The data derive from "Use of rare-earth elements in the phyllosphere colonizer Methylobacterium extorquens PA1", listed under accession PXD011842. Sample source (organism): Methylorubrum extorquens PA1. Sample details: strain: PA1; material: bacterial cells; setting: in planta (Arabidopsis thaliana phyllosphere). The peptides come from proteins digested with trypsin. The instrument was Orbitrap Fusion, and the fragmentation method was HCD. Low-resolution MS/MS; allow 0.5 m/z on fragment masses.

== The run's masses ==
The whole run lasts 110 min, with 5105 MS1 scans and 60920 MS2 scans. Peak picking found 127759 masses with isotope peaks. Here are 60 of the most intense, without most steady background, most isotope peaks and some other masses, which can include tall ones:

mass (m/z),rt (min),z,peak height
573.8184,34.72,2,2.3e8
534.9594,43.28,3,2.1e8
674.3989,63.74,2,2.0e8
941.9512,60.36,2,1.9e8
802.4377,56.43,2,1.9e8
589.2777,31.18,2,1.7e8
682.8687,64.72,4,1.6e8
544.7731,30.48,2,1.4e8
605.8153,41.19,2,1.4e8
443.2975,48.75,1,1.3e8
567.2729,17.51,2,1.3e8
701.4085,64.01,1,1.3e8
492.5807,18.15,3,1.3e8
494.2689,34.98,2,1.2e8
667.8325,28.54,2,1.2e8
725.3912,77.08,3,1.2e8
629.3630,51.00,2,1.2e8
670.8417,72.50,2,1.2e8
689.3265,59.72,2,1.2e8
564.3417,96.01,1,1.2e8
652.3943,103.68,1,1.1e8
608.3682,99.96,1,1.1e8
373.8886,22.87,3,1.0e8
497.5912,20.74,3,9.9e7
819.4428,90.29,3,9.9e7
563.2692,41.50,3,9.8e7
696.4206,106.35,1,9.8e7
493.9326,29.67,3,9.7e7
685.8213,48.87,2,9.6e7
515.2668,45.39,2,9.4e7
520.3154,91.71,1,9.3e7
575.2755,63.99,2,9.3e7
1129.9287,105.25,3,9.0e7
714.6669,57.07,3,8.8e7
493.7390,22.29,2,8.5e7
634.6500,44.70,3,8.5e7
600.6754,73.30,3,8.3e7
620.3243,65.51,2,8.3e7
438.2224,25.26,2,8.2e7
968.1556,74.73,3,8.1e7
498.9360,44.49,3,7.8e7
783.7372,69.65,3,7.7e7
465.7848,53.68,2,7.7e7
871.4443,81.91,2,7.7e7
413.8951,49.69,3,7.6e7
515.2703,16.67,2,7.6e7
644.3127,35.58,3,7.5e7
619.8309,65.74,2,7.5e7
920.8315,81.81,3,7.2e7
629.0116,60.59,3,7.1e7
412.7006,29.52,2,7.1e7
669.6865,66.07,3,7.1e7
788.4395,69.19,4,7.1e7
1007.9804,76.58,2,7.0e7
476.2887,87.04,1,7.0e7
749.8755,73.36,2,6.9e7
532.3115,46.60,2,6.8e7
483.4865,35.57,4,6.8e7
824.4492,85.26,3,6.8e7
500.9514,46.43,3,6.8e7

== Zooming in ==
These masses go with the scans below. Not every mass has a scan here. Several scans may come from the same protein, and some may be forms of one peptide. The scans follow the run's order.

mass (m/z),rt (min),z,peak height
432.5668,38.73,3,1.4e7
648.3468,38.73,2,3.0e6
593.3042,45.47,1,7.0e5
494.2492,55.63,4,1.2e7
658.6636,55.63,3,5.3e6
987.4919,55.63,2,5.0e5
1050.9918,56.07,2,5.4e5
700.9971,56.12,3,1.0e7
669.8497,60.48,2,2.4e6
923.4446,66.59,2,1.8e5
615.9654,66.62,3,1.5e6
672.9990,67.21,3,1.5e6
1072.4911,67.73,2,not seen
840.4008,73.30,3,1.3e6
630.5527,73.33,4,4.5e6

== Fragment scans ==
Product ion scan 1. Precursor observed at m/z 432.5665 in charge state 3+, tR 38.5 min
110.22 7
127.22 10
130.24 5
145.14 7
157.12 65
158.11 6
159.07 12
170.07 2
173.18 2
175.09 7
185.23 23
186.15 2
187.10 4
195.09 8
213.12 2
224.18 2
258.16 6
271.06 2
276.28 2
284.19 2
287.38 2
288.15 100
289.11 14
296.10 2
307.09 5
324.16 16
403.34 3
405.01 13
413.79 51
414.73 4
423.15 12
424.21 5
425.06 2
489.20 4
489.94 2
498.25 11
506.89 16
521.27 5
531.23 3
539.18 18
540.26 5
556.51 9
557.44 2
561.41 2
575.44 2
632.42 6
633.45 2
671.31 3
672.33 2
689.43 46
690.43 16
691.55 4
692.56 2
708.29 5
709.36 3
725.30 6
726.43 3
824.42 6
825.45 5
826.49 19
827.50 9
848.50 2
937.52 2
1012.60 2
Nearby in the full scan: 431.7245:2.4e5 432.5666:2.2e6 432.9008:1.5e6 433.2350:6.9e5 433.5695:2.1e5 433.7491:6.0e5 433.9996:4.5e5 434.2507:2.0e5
Annotation:
ion	m/z
y2	288.15
a2 or y1-H2O	157.12
y7++	413.79
y6	689.43
b2	185.23
y7	826.49
y8++	506.89
y6 M+1	690.43
y7-H2O++	405.01
imm(W)	159.07
y8-NH3++ or y8-H2O++	498.25
y7 M+1	827.50
y9++	556.51
y1	175.09
imm(H)	110.22
y5	632.42
y4	531.23
y3	403.34
b3	284.19
y8	1012.60
y5 M+1	633.45
Candidates, best first:
- ALVWHGTQDIR - confident
Source protein: Putative zink-containing alcohol dehydrogenase (TK0001_3566, A0A2N9AS35, Methylorubrum extorquens)

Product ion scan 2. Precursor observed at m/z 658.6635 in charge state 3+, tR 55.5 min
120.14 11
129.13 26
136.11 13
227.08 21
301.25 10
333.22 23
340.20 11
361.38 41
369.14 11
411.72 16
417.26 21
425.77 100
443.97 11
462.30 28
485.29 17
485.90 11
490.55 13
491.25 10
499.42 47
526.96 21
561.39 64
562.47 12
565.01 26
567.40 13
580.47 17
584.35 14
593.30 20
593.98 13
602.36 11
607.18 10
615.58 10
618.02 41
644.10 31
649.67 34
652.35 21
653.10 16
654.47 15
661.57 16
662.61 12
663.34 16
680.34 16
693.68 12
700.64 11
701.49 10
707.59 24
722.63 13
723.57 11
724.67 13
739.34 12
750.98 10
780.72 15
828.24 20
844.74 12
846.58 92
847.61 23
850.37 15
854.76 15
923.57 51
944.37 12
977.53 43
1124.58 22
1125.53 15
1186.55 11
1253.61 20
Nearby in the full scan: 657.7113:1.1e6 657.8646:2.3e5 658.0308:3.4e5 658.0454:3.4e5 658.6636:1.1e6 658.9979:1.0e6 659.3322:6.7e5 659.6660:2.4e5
Annotation:
ion	m/z
b8++	425.77
y8	846.58
y5	561.39
y17++	923.57
b9++	499.42
y9	977.53
b7++	361.38
y4	462.30
b10++	565.01
b13++	707.59
y8 M+1	847.61
y3	333.22
y10	1124.58
b11++	593.30
y11	1253.61
b8	850.37
y10 M+1	1125.53
b6	584.35
b6-NH3	567.40
y13++	724.67
y5 M+1	562.47
imm(F)	120.14
b3	301.25
Candidates, best first:
- KGDILGHEFMGEVVETGR - confident
Source protein: Putative zink-containing alcohol dehydrogenase (TK0001_3566, A0A2N9AS35, Methylorubrum extorquens)

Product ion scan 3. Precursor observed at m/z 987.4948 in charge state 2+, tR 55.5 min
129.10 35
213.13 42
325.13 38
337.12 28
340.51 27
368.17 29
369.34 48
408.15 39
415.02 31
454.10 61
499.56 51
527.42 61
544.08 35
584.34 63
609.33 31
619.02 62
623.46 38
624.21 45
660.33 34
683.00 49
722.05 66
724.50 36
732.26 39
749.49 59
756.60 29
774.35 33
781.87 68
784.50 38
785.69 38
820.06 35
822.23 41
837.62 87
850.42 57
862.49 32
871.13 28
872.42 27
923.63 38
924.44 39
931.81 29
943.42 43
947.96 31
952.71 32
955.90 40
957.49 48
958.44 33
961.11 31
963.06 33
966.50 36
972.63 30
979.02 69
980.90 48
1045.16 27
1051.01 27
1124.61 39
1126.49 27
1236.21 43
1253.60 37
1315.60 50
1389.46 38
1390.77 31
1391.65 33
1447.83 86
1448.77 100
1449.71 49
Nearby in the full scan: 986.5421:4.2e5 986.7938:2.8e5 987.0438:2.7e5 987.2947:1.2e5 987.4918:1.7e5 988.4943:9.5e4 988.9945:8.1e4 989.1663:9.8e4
Same neutral mass as scan 2, at another charge and at about the same time. Shared peaks include that scan's b6, b8, y10, y11, y13++ and y17++.
Annotation:
ion	m/z
y15++	837.62
y13	1447.83
b6	584.34
b5	527.42
b8	850.42
y10	1124.61
y17++	923.63
y11	1253.60
y13++	724.50
y6	660.33
y12 M+1	1391.65
y12	1390.77
Candidates, best first:
- KGDILGHEFMGEVVETGR - confident
Source protein: Putative zink-containing alcohol dehydrogenase (TK0001_3566, A0A2N9AS35, Methylorubrum extorquens)

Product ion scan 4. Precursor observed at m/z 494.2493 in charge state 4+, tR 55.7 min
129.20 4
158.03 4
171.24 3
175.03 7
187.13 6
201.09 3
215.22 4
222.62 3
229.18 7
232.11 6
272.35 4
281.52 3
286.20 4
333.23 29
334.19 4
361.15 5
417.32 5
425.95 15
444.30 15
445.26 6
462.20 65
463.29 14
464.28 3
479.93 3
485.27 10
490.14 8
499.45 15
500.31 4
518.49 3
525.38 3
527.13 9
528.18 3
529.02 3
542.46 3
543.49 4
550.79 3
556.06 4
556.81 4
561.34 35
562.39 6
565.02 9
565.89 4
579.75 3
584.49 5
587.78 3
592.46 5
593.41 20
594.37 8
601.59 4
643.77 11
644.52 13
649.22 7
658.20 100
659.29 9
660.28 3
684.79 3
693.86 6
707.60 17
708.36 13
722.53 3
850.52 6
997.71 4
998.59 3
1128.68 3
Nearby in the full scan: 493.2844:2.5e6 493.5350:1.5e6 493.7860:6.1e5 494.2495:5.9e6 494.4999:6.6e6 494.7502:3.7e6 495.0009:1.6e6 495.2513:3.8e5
The same neutral mass as scan 2, at another charge and at about the same time. Recurring here: scan 2's b8++, b9++, b10++, b11++, b13++, y3, y4 and y5.
Annotation:
ion	m/z
b12++	658.20
y4	462.20
y5	561.34
y3	333.23
b11++	593.41
b13++	707.60
y4-H2O	444.30
b8++	425.95
b9++	499.45
y4 M+1	463.29
b10++	565.02
b5	527.13
y1	175.03
y5 M+1	562.39
b8	850.52
y2	232.11
b9	997.71
b5 M+1	528.18
b10	1128.68
Candidates, best first:
- KGDILGHEFMGEVVETGR - confident
Source protein: Putative zink-containing alcohol dehydrogenase (TK0001_3566, A0A2N9AS35, Methylorubrum extorquens)

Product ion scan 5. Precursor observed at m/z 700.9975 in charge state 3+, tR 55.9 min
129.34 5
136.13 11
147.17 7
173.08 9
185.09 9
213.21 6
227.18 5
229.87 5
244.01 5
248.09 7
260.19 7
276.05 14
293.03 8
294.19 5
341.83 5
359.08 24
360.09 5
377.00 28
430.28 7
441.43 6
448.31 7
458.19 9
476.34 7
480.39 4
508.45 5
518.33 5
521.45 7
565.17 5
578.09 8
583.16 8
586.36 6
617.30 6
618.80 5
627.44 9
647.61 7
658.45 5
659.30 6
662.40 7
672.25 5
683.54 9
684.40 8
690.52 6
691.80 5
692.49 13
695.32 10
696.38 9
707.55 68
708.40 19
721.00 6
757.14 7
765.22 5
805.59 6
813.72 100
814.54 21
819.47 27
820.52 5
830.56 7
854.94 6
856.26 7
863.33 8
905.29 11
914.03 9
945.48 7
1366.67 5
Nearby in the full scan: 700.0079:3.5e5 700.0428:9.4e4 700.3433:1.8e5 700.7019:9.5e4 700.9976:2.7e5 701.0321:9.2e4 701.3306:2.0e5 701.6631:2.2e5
Annotation:
ion	m/z
y14++	813.72
y12++	707.55
b3	377.00
b3-H2O or y9+++	359.08
b2	276.05
parent-H2O+++	695.32
b11-H2O++	627.44
y15++	863.33
y2	260.19
a2	248.09
y7	830.56
y1	147.17
y8	945.48
Candidates, best first:
- C[Carbamidomethyl]DTVPDPEIEDDRDAIIK - confident
Source protein: Putative zink-containing alcohol dehydrogenase (TK0001_3566, A0A2N9AS35, Methylorubrum extorquens)

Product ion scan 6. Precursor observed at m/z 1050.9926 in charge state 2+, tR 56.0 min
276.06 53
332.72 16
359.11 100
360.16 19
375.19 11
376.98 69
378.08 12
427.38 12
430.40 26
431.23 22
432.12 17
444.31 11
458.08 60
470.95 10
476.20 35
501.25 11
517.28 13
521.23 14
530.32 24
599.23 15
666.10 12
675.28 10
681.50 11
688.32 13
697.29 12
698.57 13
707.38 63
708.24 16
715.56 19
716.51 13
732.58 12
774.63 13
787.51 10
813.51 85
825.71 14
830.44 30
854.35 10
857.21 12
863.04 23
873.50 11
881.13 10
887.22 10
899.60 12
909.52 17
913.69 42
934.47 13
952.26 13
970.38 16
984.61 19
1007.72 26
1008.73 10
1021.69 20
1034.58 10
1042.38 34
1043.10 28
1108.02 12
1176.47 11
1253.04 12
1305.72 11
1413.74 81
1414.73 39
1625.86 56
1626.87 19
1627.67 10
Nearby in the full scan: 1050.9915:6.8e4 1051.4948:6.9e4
Same neutral mass as scan 5, at another charge and at about the same time. The peaks in common include scan 5's b2, b3, y7, y12++ and y15++.
Annotation:
ion	m/z
b3-H2O	359.11
y14++ or y7-NH3	813.51
y12	1413.74
b3	376.98
y12++	707.38
y14	1625.86
b2	276.06
y16++	913.69
y12 M+1	1414.73
b4	476.20
parent-H2O++	1042.38
y7	830.44
y15++	863.04
b3-H2O M+1	360.16
y14 M+1	1626.87
y6	715.56
b6	688.32
y4-NH3	427.38
b3 M+1	378.08
y4	444.31
Candidates, best first:
- C[Carbamidomethyl]DTVPDPEIEDDRDAIIK - fairly confident
Source protein: Putative zink-containing alcohol dehydrogenase (TK0001_3566, A0A2N9AS35, Methylorubrum extorquens)

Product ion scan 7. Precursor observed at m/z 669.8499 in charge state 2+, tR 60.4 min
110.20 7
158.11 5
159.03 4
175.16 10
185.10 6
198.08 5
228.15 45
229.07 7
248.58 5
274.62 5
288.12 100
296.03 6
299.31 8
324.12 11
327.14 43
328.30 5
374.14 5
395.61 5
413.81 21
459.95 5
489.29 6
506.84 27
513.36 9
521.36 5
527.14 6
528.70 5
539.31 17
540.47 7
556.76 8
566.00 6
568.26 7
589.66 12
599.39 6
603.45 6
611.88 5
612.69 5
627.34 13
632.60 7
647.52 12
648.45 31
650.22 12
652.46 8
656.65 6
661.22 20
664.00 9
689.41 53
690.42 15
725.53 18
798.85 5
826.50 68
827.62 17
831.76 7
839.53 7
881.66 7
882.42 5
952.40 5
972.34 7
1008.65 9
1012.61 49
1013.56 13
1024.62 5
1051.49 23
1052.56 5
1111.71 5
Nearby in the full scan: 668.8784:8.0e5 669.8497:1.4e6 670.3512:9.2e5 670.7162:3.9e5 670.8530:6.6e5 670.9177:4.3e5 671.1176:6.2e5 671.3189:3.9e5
Against scan 1, the neutral mass is about 43.01 Da heavier. Recurring here: that scan's y1, y2, y6, y7, y7++, y8, y8++ and y9++. Shifted by that mass: that scan's b2 to 228.15, b3 to 327.14.
Annotation:
ion	m/z
y2	288.12
y7	826.50
y6	689.41
y8	1012.61
b2	228.15
b3	327.14
y8++	506.84
b9	1051.49
y7++	413.81
y7 M+1	827.62
y6 M+1	690.42
y8 M+1	1013.56
b5	650.22
y1	175.16
b4	513.36
y9++	556.76
a3	299.31
imm(H)	110.20
b9 M+1	1052.56
y1-NH3	158.11
y9	1111.71
Candidates, best first:
- [Carbamyl]-ALVWHGTQDIR - fairly confident
Source protein: Putative zink-containing alcohol dehydrogenase (TK0001_3566, A0A2N9AS35, Methylorubrum extorquens)

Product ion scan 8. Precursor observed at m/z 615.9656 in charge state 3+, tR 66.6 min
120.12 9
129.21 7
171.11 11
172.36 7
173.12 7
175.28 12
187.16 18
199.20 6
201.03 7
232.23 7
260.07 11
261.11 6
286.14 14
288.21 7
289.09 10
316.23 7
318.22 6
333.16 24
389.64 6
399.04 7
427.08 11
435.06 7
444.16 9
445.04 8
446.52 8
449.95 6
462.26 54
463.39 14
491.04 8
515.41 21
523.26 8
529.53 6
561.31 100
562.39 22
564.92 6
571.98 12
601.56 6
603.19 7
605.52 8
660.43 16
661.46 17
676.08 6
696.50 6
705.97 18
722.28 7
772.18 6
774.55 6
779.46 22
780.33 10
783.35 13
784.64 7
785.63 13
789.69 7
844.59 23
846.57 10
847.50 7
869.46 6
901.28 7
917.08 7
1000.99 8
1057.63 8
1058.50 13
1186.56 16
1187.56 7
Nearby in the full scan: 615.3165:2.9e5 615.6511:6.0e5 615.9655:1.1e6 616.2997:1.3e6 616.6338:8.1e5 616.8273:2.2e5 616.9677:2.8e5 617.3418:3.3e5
Against scan 4, the neutral mass is about 128.09 Da lighter. The peaks in common include that scan's y1, y2, y3, y4 and y5. Shifted by that mass, divided by the ion's charge: scan 4's b8 to 722.28 (b7 here), b9 to 869.46 (b8 here), b11++ to 529.53 (b10++ here).
Annotation:
ion	m/z
y5	561.31
y4	462.26
y3	333.16
y5 M+1	562.39
y6	660.43
b11	1186.56
y4 M+1	463.39
b3	286.14
y1	175.28
y8	846.57
imm(F)	120.12
y4-H2O	444.16
b10	1057.63
y2	232.23
b7	722.28
b2	173.12
y3-NH3	316.23
b11 M+1	1187.56
b10++	529.53
b8	869.46
Candidates, best first:
- GDILGHEFMGEVVETGR - confident
Source protein: Putative zink-containing alcohol dehydrogenase (TK0001_3566, A0A2N9AS35, Methylorubrum extorquens)

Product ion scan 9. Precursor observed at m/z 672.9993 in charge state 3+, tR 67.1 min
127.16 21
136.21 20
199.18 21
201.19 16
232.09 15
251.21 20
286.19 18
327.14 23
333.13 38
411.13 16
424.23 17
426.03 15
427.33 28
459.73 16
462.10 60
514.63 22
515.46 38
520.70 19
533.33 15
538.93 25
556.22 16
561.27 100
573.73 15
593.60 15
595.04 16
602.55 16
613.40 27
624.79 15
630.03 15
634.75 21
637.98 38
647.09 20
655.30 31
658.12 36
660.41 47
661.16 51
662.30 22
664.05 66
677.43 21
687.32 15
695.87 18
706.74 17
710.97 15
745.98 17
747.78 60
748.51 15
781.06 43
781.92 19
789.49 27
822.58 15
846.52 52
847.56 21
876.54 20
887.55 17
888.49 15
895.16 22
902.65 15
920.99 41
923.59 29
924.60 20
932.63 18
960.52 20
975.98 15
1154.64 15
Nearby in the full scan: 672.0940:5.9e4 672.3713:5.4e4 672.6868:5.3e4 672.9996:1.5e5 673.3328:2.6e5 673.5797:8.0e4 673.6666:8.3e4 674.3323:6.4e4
Relative to scan 2, the neutral mass is about 43.01 Da heavier. The peaks in common include that scan's y3, y4, y5, y8 and y17++. Moved by the same mass, divided by the ion's charge: scan 2's b9++ to 520.70.
Annotation:
ion	m/z
y5	561.27
y4	462.10
y8	846.52
y6	660.41
y14++	781.06
y3	333.13
y17++	923.59
y7	789.49
b3-NH3	327.14
y16++	895.16
y8 M+1	847.56
b9++	520.70
y12++	695.87
a2	201.19
y2	232.09
Candidates, best first:
- [Carbamyl]-KGDILGHEFMGEVVETGR - leaning
Source protein: Putative zink-containing alcohol dehydrogenase (TK0001_3566, A0A2N9AS35, Methylorubrum extorquens), if the peptide is right

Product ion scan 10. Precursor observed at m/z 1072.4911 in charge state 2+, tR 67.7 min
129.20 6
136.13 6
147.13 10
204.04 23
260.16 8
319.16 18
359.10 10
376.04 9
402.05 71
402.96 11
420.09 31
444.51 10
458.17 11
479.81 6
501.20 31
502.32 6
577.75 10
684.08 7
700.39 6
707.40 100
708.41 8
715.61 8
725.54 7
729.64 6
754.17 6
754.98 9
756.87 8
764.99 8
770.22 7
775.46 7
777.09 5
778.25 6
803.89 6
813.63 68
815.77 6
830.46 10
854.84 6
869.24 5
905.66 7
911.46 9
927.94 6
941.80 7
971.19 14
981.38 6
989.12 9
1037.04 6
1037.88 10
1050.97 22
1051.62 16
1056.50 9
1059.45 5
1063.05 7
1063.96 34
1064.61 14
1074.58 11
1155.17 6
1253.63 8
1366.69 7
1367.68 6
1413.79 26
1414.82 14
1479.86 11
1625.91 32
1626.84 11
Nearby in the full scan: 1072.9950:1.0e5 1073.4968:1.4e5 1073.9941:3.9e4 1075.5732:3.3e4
Compared with scan 5, the neutral mass is about 43.00 Da heavier. The peaks in common include that scan's y1, y2, y7, y12++ and y14++. Shifted by that mass: that scan's b2 to 319.16, b3 to 420.09.
Annotation:
ion	m/z
y12++	707.40
b3-H2O	402.05
y14++	813.63
parent-H2O++	1063.96
y14	1625.91
b3	420.09
b4-H2O	501.20
y12	1413.79
b1	204.04
b2	319.16
y12 M+1	1414.82
y17++	971.19
b3-H2O M+1	402.96
y14 M+1	1626.84
y9	1074.58
y4	444.51
y7	830.46
y1	147.13
y9-H2O	1056.50
y6	715.61
y13++	764.99
y2	260.16
y1-H2O	129.20
b4-H2O M+1	502.32
Candidates, best first:
- [Carbamyl]-C[Carbamidomethyl]DTVPDPEIEDDRDAIIK - fairly confident
Source protein: Putative zink-containing alcohol dehydrogenase (TK0001_3566, A0A2N9AS35, Methylorubrum extorquens)

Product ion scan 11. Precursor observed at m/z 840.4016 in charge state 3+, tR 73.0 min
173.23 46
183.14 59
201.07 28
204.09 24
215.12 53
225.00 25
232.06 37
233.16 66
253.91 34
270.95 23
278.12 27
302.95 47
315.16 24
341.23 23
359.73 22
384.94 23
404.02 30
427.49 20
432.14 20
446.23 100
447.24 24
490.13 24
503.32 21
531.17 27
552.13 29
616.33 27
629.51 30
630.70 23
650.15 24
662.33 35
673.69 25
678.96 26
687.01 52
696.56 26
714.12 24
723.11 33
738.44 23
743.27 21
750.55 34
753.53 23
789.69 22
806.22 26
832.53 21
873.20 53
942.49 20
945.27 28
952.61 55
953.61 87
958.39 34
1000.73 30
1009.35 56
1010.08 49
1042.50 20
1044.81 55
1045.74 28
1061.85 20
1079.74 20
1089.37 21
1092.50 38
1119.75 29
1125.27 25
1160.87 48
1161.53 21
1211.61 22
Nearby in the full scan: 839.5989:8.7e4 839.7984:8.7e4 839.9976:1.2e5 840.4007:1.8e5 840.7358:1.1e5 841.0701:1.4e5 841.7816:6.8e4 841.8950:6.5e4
Annotation:
ion	m/z
y4	446.23
b2-H2O	183.14
y17++	1009.35
y18++	1044.81
y16++	952.61
a2	173.23
y8	958.39
b2	201.07
b6	616.33
y2	278.12
y4 M+1	447.24
b5	503.32
y12++	743.27
b4	432.14
Candidates, best first:
- VTAC[Carbamidomethyl]AIC[Carbamidomethyl]GSDLHLYDHFIPAMK - fairly confident
Source protein: Putative zink-containing alcohol dehydrogenase (TK0001_3566, A0A2N9AS35, Methylorubrum extorquens)

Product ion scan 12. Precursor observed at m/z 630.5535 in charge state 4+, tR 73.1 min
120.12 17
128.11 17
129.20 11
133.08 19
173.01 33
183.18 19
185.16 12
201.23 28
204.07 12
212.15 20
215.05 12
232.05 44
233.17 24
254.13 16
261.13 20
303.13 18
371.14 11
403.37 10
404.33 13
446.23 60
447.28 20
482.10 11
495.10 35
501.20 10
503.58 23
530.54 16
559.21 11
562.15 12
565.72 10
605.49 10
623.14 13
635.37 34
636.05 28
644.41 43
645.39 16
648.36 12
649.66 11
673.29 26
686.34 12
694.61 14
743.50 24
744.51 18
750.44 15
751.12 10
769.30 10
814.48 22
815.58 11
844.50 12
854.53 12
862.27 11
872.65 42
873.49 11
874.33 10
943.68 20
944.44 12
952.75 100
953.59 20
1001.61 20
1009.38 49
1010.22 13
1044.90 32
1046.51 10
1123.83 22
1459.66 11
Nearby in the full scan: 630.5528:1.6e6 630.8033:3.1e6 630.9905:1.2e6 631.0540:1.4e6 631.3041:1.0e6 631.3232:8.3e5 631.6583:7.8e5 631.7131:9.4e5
The same neutral mass as scan 11, at another charge and at about the same time. Shared peaks include that scan's b2, y4, y16++, y17++ and y18++.
Annotation:
ion	m/z
y16++	952.75
y4	446.23
y17++	1009.38
y15++	872.65
y16+++	635.37
a2	173.01
y18++	1044.90
b2	201.23
y17+++	673.29
y4 M+1	447.28
y16-H2O++	943.68
y2-NH3	261.13
b2-H2O	183.18
imm(F)	120.12
y19+++	750.44
y5	559.21
b16+++	605.49
Candidates, best first:
- VTAC[Carbamidomethyl]AIC[Carbamidomethyl]GSDLHLYDHFIPAMK - confident
Source protein: Putative zink-containing alcohol dehydrogenase (TK0001_3566, A0A2N9AS35, Methylorubrum extorquens)

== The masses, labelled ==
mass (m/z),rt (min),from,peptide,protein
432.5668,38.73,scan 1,ALVWHGTQDIR,Putative zink-containing alcohol dehydrogenase (A0A2N9AS35)
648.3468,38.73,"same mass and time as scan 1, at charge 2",ALVWHGTQDIR,Putative zink-containing alcohol dehydrogenase (A0A2N9AS35)
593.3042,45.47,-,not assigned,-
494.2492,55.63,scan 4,KGDILGHEFMGEVVETGR,Putative zink-containing alcohol dehydrogenase (A0A2N9AS35)
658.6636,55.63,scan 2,KGDILGHEFMGEVVETGR,Putative zink-containing alcohol dehydrogenase (A0A2N9AS35)
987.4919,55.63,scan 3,KGDILGHEFMGEVVETGR,Putative zink-containing alcohol dehydrogenase (A0A2N9AS35)
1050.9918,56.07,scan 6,C[Carbamidomethyl]DTVPDPEIEDDRDAIIK,Putative zink-containing alcohol dehydrogenase (A0A2N9AS35)
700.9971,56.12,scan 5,C[Carbamidomethyl]DTVPDPEIEDDRDAIIK,Putative zink-containing alcohol dehydrogenase (A0A2N9AS35)
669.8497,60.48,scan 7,[Carbamyl]-ALVWHGTQDIR,Putative zink-containing alcohol dehydrogenase (A0A2N9AS35)
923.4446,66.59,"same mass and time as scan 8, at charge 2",GDILGHEFMGEVVETGR,Putative zink-containing alcohol dehydrogenase (A0A2N9AS35)
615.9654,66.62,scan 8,GDILGHEFMGEVVETGR,Putative zink-containing alcohol dehydrogenase (A0A2N9AS35)
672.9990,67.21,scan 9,[Carbamyl]-KGDILGHEFMGEVVETGR (uncertain),"Putative zink-containing alcohol dehydrogenase (A0A2N9AS35), if the peptide is right"
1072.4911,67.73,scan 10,[Carbamyl]-C[Carbamidomethyl]DTVPDPEIEDDRDAIIK,Putative zink-containing alcohol dehydrogenase (A0A2N9AS35)
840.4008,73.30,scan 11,VTAC[Carbamidomethyl]AIC[Carbamidomethyl]GSDLHLYDHFIPAMK,Putative zink-containing alcohol dehydrogenase (A0A2N9AS35)
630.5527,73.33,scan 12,VTAC[Carbamidomethyl]AIC[Carbamidomethyl]GSDLHLYDHFIPAMK,Putative zink-containing alcohol dehydrogenase (A0A2N9AS35)

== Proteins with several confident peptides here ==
- Scans 1, 2, 3, 4, 5, 6, 7, 8, 10, 11 and 12: 5 peptides of Putative zink-containing alcohol dehydrogenase (TK0001_3566, A0A2N9AS35, Methylorubrum extorquens). These scans cover residues 3-71 of its 390 residues. Scan 9 may belong here too.